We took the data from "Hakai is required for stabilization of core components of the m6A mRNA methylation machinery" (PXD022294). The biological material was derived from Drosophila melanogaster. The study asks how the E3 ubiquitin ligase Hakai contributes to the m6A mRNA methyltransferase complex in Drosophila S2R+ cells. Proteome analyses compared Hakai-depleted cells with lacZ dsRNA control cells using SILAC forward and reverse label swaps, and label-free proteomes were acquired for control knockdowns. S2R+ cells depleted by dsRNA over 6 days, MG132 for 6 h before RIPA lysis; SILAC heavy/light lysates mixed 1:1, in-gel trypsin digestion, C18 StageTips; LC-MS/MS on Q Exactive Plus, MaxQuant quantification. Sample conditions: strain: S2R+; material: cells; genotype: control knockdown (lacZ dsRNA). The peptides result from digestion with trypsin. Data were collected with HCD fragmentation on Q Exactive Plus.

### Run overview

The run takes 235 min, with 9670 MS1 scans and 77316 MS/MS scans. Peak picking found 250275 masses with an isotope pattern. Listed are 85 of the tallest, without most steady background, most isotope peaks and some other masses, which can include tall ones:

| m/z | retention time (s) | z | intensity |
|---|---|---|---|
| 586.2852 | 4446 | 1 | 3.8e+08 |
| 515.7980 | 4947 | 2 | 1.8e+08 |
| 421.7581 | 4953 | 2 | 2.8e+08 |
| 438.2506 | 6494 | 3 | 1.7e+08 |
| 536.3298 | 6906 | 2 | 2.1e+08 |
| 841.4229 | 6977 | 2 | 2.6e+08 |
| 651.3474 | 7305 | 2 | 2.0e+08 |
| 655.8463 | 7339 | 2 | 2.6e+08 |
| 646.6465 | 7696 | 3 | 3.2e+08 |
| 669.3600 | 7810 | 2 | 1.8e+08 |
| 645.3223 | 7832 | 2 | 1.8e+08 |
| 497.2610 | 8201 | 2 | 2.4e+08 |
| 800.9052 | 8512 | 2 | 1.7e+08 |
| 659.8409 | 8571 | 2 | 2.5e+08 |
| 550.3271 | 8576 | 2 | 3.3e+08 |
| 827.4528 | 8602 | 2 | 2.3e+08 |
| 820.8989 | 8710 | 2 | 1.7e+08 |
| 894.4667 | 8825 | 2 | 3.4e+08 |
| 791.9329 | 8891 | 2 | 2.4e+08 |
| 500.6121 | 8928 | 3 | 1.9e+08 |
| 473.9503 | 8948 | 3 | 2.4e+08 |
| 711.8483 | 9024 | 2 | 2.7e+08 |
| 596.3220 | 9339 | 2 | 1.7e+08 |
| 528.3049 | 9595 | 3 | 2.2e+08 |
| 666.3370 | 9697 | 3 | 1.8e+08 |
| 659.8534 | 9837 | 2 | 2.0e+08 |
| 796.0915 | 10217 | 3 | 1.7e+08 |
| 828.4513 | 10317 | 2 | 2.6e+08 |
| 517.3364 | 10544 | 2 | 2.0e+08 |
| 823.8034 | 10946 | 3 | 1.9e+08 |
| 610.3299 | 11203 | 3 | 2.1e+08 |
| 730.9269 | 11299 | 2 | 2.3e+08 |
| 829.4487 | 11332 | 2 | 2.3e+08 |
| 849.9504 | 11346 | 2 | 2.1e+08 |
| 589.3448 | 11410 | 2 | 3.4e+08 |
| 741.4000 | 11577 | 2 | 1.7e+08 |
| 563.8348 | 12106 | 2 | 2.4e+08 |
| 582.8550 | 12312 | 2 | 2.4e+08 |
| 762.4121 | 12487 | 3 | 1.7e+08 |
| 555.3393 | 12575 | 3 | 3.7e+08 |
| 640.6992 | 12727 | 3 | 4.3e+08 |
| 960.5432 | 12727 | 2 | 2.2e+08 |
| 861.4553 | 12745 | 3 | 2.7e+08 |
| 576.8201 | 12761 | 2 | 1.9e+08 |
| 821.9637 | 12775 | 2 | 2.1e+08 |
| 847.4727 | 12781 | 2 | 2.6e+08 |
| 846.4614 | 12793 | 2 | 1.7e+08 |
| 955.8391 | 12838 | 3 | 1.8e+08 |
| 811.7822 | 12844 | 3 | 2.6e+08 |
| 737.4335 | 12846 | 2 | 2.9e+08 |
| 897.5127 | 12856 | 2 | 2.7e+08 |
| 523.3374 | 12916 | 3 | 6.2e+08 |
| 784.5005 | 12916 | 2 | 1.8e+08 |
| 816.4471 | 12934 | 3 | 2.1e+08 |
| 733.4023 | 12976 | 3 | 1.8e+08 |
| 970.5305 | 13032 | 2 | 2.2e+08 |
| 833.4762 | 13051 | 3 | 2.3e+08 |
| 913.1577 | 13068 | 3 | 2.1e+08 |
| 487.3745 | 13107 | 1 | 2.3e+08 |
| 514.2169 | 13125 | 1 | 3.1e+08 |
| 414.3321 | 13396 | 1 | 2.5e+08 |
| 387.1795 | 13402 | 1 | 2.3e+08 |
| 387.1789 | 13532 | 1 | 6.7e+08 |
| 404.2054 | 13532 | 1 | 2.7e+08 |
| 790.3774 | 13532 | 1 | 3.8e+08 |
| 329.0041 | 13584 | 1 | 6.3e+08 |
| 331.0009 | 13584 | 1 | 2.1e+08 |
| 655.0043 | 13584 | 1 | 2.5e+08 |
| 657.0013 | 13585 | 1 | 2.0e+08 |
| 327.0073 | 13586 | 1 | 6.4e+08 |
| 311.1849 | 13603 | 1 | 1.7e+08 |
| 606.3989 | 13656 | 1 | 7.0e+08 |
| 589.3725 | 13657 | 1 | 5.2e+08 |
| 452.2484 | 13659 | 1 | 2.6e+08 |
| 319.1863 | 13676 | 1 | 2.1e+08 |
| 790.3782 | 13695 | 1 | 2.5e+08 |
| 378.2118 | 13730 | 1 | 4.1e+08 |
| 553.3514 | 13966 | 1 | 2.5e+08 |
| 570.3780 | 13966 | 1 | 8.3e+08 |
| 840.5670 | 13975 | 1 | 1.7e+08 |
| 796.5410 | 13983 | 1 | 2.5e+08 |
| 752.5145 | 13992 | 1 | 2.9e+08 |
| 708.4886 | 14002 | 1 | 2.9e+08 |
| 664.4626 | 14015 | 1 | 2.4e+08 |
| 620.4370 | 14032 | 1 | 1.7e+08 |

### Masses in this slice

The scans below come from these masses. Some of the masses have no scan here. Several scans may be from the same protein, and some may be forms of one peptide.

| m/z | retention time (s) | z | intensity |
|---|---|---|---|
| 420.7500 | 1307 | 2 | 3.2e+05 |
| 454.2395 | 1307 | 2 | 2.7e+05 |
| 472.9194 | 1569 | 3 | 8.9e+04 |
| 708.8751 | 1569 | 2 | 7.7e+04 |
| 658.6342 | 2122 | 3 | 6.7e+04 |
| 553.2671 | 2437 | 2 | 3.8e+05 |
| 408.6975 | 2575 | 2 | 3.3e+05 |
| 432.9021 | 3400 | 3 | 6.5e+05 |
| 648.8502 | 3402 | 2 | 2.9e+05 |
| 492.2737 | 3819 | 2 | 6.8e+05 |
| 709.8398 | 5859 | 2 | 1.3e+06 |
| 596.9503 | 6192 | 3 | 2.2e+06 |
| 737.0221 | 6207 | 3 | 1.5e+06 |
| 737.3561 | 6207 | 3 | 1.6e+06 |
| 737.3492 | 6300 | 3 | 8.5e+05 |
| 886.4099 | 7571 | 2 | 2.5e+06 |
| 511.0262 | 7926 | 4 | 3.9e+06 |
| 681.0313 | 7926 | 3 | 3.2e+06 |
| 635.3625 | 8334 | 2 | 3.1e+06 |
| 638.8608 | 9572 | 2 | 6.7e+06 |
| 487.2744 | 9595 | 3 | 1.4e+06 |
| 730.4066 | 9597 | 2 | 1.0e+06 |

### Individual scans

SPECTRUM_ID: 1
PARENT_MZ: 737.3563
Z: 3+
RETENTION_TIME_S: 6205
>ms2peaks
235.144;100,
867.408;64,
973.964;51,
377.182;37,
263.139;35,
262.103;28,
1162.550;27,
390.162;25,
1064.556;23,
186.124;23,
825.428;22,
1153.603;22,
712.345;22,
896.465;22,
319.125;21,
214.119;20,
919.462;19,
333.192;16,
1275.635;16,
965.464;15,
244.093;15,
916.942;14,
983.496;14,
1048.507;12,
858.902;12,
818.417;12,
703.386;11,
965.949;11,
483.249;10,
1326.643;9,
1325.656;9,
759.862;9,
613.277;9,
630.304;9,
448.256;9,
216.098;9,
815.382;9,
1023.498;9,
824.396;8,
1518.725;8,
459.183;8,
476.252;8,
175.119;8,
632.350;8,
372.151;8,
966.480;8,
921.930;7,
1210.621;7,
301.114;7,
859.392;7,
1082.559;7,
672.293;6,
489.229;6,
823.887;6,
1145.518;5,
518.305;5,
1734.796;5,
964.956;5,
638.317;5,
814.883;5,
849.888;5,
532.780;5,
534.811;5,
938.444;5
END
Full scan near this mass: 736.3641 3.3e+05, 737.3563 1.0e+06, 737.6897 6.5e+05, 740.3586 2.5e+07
Plausible peptides:
  YVNVSQNELNETDANGKWK selected as M+1 - 99%
Ion assignments:
333.19  y2
518.31  y4
632.35  y5
703.39  y6
818.42  y7
919.46  y8
1048.51  y9
1162.55  y10
1275.64  y11
638.32  y11(2+)
1518.73  y13
759.86  y13(2+)
823.89  y14(2+)
867.41  y15(2+)
916.94  y16(2+)
973.96  y17(2+)
1023.50  y18(2+)
263.14  b2
377.18  b3
476.25  b4
1145.52  y10-NH3
814.88  y14-H2O(2+)
815.38  y14-NH3(2+)
858.90  y15-NH3(2+)
964.96  y17-H2O(2+)
235.14  a2
448.26  a4
186.12  int(GK)
214.12  int(VN)
216.10  int(SQ)
244.09  int(NE)
301.11  int(DAN)
372.15  int(QNE)
459.18  int(SQNE)
824.40  y14(2+) isotope
965.46  y17-H2O(2+) isotope

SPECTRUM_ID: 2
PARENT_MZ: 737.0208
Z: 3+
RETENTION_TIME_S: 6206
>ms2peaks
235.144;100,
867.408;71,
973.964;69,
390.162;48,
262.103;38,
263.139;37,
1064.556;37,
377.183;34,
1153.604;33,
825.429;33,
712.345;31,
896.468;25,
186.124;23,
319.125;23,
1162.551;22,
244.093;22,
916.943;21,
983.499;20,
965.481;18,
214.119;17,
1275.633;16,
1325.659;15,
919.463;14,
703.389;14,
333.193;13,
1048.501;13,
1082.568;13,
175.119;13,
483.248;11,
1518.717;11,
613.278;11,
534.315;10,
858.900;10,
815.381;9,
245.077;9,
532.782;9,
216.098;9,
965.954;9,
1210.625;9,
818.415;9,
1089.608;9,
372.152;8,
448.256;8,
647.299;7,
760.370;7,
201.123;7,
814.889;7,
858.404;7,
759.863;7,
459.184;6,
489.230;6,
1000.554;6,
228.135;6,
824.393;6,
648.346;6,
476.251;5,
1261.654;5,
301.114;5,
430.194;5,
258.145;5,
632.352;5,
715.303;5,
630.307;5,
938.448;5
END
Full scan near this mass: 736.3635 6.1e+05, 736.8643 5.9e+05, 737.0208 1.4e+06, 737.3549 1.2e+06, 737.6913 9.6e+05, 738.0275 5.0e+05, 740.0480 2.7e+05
Plausible peptides:
  YVNVSQNELNETDANGKWK - 99%
Ion assignments:
333.19  y2
632.35  y5
703.39  y6
818.42  y7
919.46  y8
1048.50  y9
1162.55  y10
1275.63  y11
1518.72  y13
759.86  y13(2+)
867.41  y15(2+)
916.94  y16(2+)
973.96  y17(2+)
263.14  b2
377.18  b3
476.25  b4
814.89  y14-H2O(2+)
815.38  y14-NH3(2+)
858.40  y15-H2O(2+)
858.90  y15-NH3(2+)
235.14  a2
448.26  a4
186.12  int(GK)
214.12  int(VN)
216.10  int(SQ)
228.14  int(LN)
244.09  int(NE)
301.11  int(DAN)
372.15  int(QNE)
459.18  int(SQNE)
760.37  y13(2+) isotope

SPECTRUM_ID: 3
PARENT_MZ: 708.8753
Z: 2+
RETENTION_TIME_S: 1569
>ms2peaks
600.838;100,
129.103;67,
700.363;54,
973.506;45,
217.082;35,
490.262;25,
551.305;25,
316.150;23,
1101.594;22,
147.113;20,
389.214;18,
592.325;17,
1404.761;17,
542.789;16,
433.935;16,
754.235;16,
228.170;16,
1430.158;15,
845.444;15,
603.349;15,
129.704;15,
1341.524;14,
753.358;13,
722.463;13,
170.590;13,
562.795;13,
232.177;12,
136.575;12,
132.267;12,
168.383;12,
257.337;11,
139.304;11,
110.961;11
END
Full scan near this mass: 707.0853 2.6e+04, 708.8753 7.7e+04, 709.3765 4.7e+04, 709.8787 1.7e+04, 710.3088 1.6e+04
Plausible peptides:
  TDVKQNQITNQK - 99%
Ion assignments:
147.11  y1
389.21  y3
490.26  y4
603.35  y5
845.44  y7
973.51  y8
1101.59  y9
551.31  y9(2+)
600.84  y10(2+)
217.08  b2
316.15  b3
129.10  y1-H2O
542.79  y9-NH3(2+)
592.33  y10-NH3(2+)
700.36  parent-NH3(2+)
228.17  int(VK)

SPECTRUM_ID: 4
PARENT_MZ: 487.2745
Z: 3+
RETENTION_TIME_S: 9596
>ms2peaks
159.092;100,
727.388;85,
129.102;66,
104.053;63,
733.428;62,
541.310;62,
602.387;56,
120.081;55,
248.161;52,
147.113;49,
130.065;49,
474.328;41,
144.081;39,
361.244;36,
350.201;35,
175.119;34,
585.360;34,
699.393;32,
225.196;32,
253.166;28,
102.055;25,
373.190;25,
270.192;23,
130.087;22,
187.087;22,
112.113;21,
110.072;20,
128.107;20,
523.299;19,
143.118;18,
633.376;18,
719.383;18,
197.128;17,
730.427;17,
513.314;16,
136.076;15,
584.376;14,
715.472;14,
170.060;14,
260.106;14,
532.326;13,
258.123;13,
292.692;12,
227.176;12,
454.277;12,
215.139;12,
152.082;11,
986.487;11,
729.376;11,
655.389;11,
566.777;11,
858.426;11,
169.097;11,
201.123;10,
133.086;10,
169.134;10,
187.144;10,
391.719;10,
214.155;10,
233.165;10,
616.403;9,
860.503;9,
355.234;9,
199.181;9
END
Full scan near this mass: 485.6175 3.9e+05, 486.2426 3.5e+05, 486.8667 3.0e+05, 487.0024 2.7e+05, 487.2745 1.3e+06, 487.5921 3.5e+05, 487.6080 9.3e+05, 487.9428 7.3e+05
Plausible peptides:
  LRPSSWMQLITK - 99%
Ion assignments:
147.11  y1
248.16  y2
361.24  y3
474.33  y4
602.39  y5
733.43  y6
270.19  b2
454.28  b4
541.31  b5
727.39  b6
858.43  b7
986.49  b8
129.10  y1-H2O
130.09  y1-NH3
584.38  y5-H2O
585.36  y5-NH3
292.69  y5-H2O(2+)
253.17  b2-NH3
175.12  b3-H2O(2+)
523.30  b5-H2O
513.31  a5
699.39  a6
187.14  int(IT-CO)
197.13  int(IT-H2O)
199.18  int(LI-CO)
215.14  int(IT)
227.18  int(LI)
260.11  int(MQ)
355.23  int(QLI)
373.19  int(MQL)
104.05  immonium M
159.09  immonium W

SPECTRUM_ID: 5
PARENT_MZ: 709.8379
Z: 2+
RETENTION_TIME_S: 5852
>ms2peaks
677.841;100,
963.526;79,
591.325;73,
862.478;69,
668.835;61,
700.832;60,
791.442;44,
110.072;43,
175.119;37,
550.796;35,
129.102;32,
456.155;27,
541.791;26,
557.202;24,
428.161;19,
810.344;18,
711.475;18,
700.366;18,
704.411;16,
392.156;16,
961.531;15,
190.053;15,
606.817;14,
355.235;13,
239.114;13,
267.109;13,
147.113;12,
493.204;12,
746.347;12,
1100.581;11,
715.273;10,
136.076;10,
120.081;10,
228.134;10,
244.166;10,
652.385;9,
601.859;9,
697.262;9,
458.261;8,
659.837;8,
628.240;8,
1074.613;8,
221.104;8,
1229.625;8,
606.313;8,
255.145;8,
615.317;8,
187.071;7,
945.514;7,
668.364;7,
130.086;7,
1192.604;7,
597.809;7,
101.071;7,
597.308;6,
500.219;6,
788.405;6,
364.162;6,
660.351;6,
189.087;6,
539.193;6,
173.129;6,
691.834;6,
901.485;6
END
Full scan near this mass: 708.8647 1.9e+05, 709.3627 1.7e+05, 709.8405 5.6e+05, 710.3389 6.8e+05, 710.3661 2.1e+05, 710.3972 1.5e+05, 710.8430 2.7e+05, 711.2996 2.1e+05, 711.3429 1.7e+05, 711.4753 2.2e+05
Plausible peptides:
  [Acetyl]-M[Oxidation]EHTASLPGYVR - 99%
Ion assignments:
175.12  y1
591.33  y5
704.41  y6
791.44  y7
862.48  y8
963.53  y9
1100.58  y10
550.80  y10(2+)
1229.63  y11
615.32  y11(2+)
190.05  b1
456.16  b3
557.20  b4
628.24  b5
715.27  b6
945.51  y9-H2O
541.79  y10-H2O(2+)
606.31  y11-H2O(2+)
392.16  b3-CH4SO
493.20  b4-CH4SO
539.19  b4-H2O
697.26  b6-H2O
810.34  b7-H2O
428.16  a3
677.84  parent-CH4SO(2+)
700.83  parent-H2O(2+)
221.10  int(HT-H2O)
239.11  int(HT)
267.11  int(EH)
110.07  immonium H
136.08  immonium Y

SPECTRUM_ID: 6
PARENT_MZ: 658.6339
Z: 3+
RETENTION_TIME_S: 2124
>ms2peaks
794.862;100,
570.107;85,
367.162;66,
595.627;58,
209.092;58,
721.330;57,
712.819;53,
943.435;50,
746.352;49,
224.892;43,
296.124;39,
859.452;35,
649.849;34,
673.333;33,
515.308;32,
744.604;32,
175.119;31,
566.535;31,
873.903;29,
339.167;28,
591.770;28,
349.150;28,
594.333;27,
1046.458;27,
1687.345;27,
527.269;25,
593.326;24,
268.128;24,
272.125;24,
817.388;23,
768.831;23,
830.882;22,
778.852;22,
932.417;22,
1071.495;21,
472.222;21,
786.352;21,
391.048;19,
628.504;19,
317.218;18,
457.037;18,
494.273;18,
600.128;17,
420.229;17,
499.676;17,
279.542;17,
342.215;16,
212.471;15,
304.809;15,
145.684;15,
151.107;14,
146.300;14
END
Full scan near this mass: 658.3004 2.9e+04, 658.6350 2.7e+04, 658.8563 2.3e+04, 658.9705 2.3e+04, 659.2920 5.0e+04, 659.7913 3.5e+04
Plausible peptides:
  EPSAFQNQQSTNNSQHR selected as M+1 - 90%
Ion assignments:
175.12  y1
527.27  y4
943.44  y8
472.22  y8(2+)
1071.50  y9
721.33  y12(2+)
794.86  y13(2+)
873.90  y15(2+)
591.77  y10-NH3(2+)
712.82  y12-NH3(2+)
786.35  y13-NH3(2+)
209.09  b2-H2O
296.12  b3-H2O
367.16  b4-H2O

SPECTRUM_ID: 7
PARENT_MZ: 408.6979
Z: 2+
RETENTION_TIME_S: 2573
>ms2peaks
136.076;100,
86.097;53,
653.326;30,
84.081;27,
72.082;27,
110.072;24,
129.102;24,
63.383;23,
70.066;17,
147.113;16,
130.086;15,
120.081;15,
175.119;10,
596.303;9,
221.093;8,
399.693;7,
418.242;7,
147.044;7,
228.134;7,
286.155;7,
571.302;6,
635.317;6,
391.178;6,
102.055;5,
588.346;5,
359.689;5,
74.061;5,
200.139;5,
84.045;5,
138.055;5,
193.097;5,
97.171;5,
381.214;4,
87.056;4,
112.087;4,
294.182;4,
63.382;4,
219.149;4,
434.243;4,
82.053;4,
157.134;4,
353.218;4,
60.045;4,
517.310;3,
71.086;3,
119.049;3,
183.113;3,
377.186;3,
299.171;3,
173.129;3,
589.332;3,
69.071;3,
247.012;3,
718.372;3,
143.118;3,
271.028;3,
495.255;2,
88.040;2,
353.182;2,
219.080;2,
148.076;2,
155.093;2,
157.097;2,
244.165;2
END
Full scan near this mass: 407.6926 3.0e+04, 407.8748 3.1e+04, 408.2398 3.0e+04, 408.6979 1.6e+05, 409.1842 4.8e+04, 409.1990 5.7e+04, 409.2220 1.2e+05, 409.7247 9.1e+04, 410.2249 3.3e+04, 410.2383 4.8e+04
Plausible peptides:
  YGTNSFK - 99%
Ion assignments:
147.11  y1
294.18  y2
381.21  y3
495.26  y4
596.30  y5
653.33  y6
221.09  b2
129.10  y1-H2O
130.09  y1-NH3
635.32  y6-H2O
193.10  a2
399.69  parent-H2O(2+)
60.05  immonium S
74.06  immonium T
84.08  immonium K-NH3
87.06  immonium N
120.08  immonium F
136.08  immonium Y
Likely also present: LNAVVSGR (2+), giving y1 175.12, b2 228.13, b3 299.17, y4 418.24, y5 517.31, y6 588.35

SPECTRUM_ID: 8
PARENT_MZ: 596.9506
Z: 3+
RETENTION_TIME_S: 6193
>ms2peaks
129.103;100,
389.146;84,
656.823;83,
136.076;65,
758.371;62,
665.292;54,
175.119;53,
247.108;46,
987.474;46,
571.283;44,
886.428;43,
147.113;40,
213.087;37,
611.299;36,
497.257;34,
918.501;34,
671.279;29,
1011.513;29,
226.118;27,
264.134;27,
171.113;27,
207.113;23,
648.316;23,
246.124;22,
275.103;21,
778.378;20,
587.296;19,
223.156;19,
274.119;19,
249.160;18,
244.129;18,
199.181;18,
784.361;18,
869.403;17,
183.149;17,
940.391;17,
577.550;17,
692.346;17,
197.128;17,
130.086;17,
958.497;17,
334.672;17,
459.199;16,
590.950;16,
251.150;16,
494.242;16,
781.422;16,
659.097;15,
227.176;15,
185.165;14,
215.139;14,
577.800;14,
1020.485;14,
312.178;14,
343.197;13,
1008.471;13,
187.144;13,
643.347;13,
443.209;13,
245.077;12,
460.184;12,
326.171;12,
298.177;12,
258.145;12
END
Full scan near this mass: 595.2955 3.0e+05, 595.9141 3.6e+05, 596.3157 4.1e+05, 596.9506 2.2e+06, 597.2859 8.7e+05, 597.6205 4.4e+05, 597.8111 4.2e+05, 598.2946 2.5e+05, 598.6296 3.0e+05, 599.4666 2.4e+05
Plausible peptides:
  QYNAPDITQFNNAHR - 99%
Ion assignments:
175.12  y1
312.18  y2
497.26  y4
611.30  y5
758.37  y6
886.43  y7
987.47  y8
494.24  y8(2+)
656.82  y11(2+)
692.35  y12(2+)
869.40  y7-NH3
648.32  y11-NH3(2+)
274.12  b2-H2O
275.10  b2-NH3
389.15  b3-NH3
459.20  b4-H2O
460.18  b4-NH3
671.28  b6-H2O
784.36  b7-H2O
264.13  a2
590.95  parent-H2O(3+)
187.14  int(IT-CO)
197.13  int(IT-H2O)
213.09  int(PD)
215.14  int(IT)
326.17  int(PDI)
343.20  int(ITQ)
136.08  immonium Y

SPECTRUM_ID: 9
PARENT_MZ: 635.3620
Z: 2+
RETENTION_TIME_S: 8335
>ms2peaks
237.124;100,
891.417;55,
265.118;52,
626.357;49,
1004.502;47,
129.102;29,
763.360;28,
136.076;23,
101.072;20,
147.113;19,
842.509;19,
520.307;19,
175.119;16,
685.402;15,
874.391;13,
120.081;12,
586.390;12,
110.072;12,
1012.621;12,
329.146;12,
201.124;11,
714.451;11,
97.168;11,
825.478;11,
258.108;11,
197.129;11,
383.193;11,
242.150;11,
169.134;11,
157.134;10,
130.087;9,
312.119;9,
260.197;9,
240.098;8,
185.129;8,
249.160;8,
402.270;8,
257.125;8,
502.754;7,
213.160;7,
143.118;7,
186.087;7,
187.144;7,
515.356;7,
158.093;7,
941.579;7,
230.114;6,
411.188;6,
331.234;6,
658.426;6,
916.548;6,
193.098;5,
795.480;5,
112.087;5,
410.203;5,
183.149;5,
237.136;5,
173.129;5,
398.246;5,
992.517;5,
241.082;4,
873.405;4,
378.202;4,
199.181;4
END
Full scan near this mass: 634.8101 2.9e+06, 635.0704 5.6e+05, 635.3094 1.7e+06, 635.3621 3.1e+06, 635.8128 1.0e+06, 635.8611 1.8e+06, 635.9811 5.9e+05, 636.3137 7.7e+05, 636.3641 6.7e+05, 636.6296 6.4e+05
Plausible peptides:
  QEAVQQALAALK - 99%
Ion assignments:
147.11  y1
260.20  y2
331.23  y3
402.27  y4
515.36  y5
586.39  y6
714.45  y7
842.51  y8
941.58  y9
1012.62  y10
258.11  b2
329.15  b3
129.10  y1-H2O
130.09  y1-NH3
825.48  y8-NH3
240.10  b2-H2O
241.08  b2-NH3
312.12  b3-NH3
410.20  b4-H2O
411.19  b4-NH3
992.52  b10-H2O
101.07  a1
230.11  a2
626.36  parent-H2O(2+)

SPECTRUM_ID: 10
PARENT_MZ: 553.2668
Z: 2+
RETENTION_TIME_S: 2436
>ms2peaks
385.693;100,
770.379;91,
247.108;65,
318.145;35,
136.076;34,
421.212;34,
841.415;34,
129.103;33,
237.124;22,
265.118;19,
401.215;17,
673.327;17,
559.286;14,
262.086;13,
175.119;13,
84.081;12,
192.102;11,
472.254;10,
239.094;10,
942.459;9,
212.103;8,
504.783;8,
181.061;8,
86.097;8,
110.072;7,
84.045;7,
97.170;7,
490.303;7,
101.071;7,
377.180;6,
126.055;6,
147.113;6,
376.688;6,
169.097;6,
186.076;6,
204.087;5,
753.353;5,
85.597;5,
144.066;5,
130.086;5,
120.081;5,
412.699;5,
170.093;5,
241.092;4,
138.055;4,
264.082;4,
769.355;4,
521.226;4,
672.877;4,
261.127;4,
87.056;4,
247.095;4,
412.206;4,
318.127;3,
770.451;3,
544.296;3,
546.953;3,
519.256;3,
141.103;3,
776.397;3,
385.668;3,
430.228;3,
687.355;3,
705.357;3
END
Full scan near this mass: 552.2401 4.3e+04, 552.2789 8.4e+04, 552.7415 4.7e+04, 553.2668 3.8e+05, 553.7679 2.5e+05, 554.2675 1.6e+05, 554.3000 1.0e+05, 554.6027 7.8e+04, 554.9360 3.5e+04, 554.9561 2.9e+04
Plausible peptides:
  YTAPNSAPER - 99%
Ion assignments:
175.12  y1
401.22  y3
472.25  y4
559.29  y5
673.33  y6
770.38  y7
385.69  y7(2+)
841.42  y8
421.21  y8(2+)
942.46  y9
265.12  b2
753.35  y7-NH3
376.69  y7-H2O(2+)
377.18  y7-NH3(2+)
412.21  y8-H2O(2+)
412.70  y8-NH3(2+)
247.11  b2-H2O
318.15  b3-H2O
237.12  a2
141.10  int(AP-CO)
169.10  int(AP)
212.10  int(PN)
84.05  immonium E-H2O
87.06  immonium N
136.08  immonium Y

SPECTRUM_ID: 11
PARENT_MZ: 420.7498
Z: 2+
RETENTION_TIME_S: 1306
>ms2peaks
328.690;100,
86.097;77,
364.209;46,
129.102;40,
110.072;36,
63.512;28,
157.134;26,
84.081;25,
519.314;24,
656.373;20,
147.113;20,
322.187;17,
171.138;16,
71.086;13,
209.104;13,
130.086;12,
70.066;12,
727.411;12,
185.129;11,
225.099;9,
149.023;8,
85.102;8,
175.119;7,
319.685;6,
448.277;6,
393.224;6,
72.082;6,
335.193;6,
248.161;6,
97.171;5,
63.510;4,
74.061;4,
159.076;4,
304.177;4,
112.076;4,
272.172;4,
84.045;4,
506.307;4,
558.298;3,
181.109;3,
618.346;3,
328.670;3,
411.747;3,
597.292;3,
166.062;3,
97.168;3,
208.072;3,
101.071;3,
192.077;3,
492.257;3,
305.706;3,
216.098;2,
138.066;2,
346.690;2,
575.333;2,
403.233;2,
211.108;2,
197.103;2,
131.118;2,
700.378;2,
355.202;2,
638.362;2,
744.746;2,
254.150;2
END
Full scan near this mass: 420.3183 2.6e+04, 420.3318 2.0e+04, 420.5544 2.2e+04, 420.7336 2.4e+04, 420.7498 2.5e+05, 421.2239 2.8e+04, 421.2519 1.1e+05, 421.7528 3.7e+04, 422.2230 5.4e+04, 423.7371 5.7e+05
Plausible peptides:
  IAHALSTK - 99%
Ion assignments:
147.11  y1
248.16  y2
335.19  y3
448.28  y4
519.31  y5
656.37  y6
328.69  y6(2+)
727.41  y7
364.21  y7(2+)
185.13  b2
322.19  b3
393.22  b4
506.31  b5
129.10  y1-H2O
130.09  y1-NH3
638.36  y6-H2O
319.69  y6-H2O(2+)
355.20  y7-H2O(2+)
304.18  b3-H2O
575.33  b6-H2O
157.13  a2
411.75  parent-H2O(2+)
181.11  int(AH-CO)
209.10  int(AH)
74.06  immonium T
84.08  immonium K-NH3
86.10  immonium L/I
110.07  immonium H

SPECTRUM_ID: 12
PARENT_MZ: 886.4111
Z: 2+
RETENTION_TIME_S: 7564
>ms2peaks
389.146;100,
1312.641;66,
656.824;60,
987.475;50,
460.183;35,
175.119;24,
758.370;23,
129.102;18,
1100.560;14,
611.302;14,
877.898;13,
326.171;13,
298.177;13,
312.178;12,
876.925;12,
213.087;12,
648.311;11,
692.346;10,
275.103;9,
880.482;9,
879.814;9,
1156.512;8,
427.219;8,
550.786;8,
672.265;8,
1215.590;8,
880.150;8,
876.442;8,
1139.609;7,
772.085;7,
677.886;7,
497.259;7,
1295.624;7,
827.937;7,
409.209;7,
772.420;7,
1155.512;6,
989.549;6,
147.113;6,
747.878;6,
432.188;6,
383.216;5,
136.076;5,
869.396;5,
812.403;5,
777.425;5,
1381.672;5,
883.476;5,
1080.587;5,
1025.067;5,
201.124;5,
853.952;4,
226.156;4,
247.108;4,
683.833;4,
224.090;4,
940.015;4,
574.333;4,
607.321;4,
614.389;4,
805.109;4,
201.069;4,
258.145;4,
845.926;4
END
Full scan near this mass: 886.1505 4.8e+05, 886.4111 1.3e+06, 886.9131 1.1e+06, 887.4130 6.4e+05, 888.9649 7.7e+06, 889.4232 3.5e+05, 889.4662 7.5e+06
Compared with scan 8, the neutral mass is about 17.02 Da lighter. Recurring here: scan 8's y1, y2, y4, y5, y6, y8, y11(2+) and y12(2+).
Plausible peptides:
  [Gln->pyro-Glu]-QYNAPDITQFNNAHR - 99%
Ion assignments:
175.12  y1
312.18  y2
383.22  y3
497.26  y4
611.30  y5
758.37  y6
987.48  y8
1100.56  y9
550.79  y9(2+)
1215.59  y10
1312.64  y11
656.82  y11(2+)
692.35  y12(2+)
275.10  b2
389.15  b3
460.18  b4
672.27  b6
869.40  y7-NH3
1295.62  y11-NH3
648.31  y11-NH3(2+)
683.83  y12-NH3(2+)
247.11  a2
432.19  a4
877.90  parent-NH3(2+)
213.09  int(PD)
326.17  int(PDI)
427.22  int(PDIT)
136.08  immonium Y

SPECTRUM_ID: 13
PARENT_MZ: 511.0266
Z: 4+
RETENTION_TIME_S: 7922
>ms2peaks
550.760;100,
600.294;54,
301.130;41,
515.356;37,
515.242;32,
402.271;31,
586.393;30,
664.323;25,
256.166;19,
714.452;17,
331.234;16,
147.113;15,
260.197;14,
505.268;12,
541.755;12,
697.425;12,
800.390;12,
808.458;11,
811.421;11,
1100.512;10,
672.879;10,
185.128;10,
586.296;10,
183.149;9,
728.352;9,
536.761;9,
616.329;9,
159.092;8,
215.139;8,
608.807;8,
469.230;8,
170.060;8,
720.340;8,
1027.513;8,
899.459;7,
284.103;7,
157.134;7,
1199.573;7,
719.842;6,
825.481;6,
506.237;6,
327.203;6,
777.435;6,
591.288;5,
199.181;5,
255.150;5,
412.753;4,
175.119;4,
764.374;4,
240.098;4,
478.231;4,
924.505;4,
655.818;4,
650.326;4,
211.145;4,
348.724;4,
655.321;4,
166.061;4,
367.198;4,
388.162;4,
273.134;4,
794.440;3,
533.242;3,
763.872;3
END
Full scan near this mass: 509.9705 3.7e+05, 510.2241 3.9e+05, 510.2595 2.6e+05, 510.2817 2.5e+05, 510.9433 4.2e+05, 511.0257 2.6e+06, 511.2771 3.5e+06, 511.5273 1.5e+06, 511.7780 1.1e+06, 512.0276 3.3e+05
Relative to scan 9, this peptide measures about 771.37 Da heavier. The peaks in common include scan 9's y1, y2, y3, y4, y5, y6 and y7. Moved by the same mass: scan 9's b3 to 1100.51 (b9 here).
Plausible peptides:
  YHSEVRQEAVQQALAALK - 99%
Ion assignments:
147.11  y1
260.20  y2
331.23  y3
402.27  y4
515.36  y5
586.39  y6
714.45  y7
301.13  b2
388.16  b3
515.24  b8(2+)
1100.51  b9
550.76  b9(2+)
1199.57  b10
600.29  b10(2+)
664.32  b11(2+)
728.35  b12(2+)
763.87  b13(2+)
697.43  y7-NH3
825.48  y8-NH3
506.24  b8-H2O(2+)
541.76  b9-H2O(2+)
591.29  b10-H2O(2+)
655.32  b11-H2O(2+)
719.84  b12-NH3(2+)
273.13  a2
157.13  int(AL-CO)
185.13  int(AL)
256.17  int(ALA)
327.20  int(ALAA)
655.82  b11-H2O(2+) isotope
720.34  b12-NH3(2+) isotope
764.37  b13(2+) isotope

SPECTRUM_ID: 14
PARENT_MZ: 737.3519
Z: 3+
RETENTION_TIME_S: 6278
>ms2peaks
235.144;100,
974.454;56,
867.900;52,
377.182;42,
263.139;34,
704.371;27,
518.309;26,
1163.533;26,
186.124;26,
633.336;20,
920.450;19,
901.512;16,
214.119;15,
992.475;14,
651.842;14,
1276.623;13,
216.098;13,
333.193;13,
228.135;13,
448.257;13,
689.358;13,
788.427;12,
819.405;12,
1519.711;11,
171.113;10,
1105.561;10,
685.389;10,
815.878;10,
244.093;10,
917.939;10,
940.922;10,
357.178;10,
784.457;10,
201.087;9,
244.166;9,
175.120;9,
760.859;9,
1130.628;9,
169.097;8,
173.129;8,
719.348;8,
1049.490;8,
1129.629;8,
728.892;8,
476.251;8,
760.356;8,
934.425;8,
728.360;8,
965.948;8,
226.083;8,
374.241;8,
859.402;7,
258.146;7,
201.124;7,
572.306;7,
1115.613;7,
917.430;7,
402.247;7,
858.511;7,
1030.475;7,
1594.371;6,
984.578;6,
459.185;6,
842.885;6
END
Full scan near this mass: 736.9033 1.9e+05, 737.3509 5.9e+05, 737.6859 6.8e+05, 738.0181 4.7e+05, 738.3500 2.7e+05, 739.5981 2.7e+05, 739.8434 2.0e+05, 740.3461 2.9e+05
Against scan 2, the neutral mass is about 0.99 Da heavier. Shared peaks include that scan's b2, b3, b4 and y2. Shifted by that mass: that scan's y5 to 633.34, y6 to 704.37, y7 to 819.41, y8 to 920.45, y9 to 1049.49.
Plausible peptides:
  YVNVSQNELNETDAN[Deamidated]GKWK - 99%
Ion assignments:
333.19  y2
518.31  y4
633.34  y5
704.37  y6
819.41  y7
920.45  y8
1049.49  y9
1163.53  y10
1276.62  y11
1519.71  y13
760.36  y13(2+)
867.90  y15(2+)
917.43  y16(2+)
974.45  y17(2+)
263.14  b2
377.18  b3
476.25  b4
934.43  b8
815.88  y14-NH3(2+)
965.95  y17-NH3(2+)
235.14  a2
448.26  a4
186.12  int(GK)
214.12  int(VN)
216.10  int(SQ)
226.08  int(NE-H2O)
228.14  int(LN)
244.09  int(NE)
357.18  int(NEL)
459.19  int(SQNE)
760.86  y13(2+) isotope
917.94  y16(2+) isotope

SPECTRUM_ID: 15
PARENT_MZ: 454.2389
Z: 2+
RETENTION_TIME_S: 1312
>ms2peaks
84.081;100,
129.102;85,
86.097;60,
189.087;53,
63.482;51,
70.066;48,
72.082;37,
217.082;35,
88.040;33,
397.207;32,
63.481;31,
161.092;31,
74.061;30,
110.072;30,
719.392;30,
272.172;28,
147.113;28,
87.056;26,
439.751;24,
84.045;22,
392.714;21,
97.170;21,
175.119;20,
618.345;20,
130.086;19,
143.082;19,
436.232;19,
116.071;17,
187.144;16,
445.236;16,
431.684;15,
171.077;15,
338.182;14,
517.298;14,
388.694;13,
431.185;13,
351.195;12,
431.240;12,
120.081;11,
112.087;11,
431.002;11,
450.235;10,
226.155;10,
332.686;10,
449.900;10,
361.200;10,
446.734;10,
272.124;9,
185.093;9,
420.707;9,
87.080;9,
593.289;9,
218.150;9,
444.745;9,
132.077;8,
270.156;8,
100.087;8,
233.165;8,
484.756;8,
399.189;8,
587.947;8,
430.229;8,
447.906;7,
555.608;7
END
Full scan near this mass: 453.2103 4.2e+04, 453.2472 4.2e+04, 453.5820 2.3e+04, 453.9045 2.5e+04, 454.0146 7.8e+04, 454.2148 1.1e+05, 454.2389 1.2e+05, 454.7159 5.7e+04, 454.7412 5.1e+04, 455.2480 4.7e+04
Plausible peptides:
  STTTGEIAK - 99%
Ion assignments:
147.11  y1
218.15  y2
517.30  y5
618.35  y6
719.39  y7
189.09  b2
129.10  y1-H2O
130.09  y1-NH3
351.20  y7-H2O(2+)
171.08  b2-H2O
272.12  b3-H2O
161.09  a2
445.24  parent-H2O(2+)
74.06  immonium T
84.05  immonium E-H2O
84.08  immonium K-NH3
86.10  immonium L/I

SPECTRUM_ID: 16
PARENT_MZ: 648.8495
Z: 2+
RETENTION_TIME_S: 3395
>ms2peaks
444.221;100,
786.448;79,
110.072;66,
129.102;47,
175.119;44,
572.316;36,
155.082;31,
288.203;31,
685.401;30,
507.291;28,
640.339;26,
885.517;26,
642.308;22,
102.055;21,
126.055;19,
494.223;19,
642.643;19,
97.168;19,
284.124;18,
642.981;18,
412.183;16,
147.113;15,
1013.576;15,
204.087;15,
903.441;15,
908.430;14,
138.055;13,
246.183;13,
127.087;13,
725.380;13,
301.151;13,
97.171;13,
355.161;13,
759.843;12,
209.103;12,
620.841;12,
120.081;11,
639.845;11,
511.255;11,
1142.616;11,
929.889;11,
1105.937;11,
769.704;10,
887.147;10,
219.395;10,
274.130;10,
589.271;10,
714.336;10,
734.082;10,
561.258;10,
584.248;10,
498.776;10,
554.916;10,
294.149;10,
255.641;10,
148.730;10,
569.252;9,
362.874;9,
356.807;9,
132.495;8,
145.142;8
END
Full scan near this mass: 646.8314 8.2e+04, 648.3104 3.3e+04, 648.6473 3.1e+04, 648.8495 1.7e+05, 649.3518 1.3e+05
Plausible peptides:
  GPEQVTLKPGDR - 99%
Ion assignments:
175.12  y1
444.22  y4
572.32  y5
685.40  y6
786.45  y7
885.52  y8
1013.58  y9
507.29  y9(2+)
1142.62  y10
155.08  b2
284.12  b3
412.18  b4
511.26  b5
725.38  b7
498.78  y9-NH3(2+)
494.22  b5-NH3
127.09  a2
639.85  parent-H2O(2+)
640.34  parent-NH3(2+)
355.16  int(PEQ)
102.06  immonium E

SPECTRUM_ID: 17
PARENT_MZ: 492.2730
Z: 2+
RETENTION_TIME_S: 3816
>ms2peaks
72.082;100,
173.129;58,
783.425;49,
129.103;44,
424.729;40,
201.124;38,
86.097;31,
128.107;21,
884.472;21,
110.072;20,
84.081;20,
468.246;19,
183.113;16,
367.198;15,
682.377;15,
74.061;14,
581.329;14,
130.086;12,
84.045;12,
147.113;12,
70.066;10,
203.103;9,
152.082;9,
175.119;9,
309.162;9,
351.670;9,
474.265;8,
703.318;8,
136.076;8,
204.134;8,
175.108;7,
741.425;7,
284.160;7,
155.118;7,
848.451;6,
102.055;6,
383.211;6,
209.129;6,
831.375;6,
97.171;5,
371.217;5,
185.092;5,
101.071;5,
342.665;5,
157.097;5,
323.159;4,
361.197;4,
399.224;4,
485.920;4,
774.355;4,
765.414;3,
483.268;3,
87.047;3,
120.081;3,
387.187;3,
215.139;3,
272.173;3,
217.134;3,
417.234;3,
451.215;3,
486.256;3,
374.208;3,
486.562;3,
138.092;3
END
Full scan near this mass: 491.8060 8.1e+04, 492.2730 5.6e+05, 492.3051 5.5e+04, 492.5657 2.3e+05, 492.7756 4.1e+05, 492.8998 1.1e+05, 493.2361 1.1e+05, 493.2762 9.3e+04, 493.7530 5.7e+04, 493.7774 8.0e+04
Plausible peptides:
  VTTTLTYGK - 99%
Ion assignments:
147.11  y1
204.13  y2
367.20  y3
468.25  y4
581.33  y5
682.38  y6
783.43  y7
884.47  y8
201.12  b2
129.10  y1-H2O
130.09  y1-NH3
451.22  y4-NH3
765.41  y7-H2O
383.21  y7-H2O(2+)
183.11  b2-H2O
284.16  b3-H2O
173.13  a2
483.27  parent-H2O(2+)
175.11  int(TT-CO)
185.09  int(TT-H2O)
203.10  int(TT)
215.14  int(TL)
417.23  int(TTTL)
72.08  immonium V
74.06  immonium T
84.08  immonium K-NH3
86.10  immonium L/I
136.08  immonium Y

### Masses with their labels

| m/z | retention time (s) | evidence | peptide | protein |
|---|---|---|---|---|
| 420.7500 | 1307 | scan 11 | IAHALSTK | DIP2 |
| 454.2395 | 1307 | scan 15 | STTTGEIAK | DIP2 |
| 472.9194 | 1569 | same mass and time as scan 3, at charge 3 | TDVKQNQITNQK | DIP2 |
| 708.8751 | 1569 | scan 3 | TDVKQNQITNQK | DIP2 |
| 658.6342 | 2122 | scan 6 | EPSAFQNQQSTNNSQHR selected as M+1 | DIP2 |
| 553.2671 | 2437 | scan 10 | YTAPNSAPER | DIP2 |
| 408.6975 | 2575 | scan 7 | YGTNSFK | DIP2 |
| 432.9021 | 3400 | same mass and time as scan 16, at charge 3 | GPEQVTLKPGDR | DIP2 |
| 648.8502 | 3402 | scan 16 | GPEQVTLKPGDR | DIP2 |
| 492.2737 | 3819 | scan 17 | VTTTLTYGK | DIP2 |
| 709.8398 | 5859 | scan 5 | [Acetyl]-M[Oxidation]EHTASLPGYVR | DIP2 |
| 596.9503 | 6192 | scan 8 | QYNAPDITQFNNAHR | DIP2 |
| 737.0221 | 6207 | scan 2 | YVNVSQNELNETDANGKWK | DIP2 |
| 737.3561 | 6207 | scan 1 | YVNVSQNELNETDANGKWK selected as M+1 | DIP2 |
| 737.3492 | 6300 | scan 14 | YVNVSQNELNETDAN[Deamidated]GKWK | DIP2 |
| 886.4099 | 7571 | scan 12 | [Gln->pyro-Glu]-QYNAPDITQFNNAHR | DIP2 |
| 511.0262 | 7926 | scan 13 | YHSEVRQEAVQQALAALK | DIP2 |
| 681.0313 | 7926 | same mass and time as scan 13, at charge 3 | YHSEVRQEAVQQALAALK | DIP2 |
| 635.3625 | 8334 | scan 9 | QEAVQQALAALK | DIP2 |
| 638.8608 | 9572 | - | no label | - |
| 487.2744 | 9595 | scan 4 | LRPSSWMQLITK | DIP2 |
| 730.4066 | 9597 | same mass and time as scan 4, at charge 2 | LRPSSWMQLITK | DIP2 |

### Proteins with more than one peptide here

- Scans 1, 2, 3, 4, 5, 6, 7, 8, 9, 10, 11, 12, 13, 14, 15, 16 and 17: 14 peptides of Disco-interacting protein 2 (DIP2, Q9W0S9). These scans cover residues 1-12, 151-167, 182-199, 281-302, 341-355, 363-381, 456-462, 475-483, 491-498, 503-514, 583-591 and 703-714 of its 1773 residues.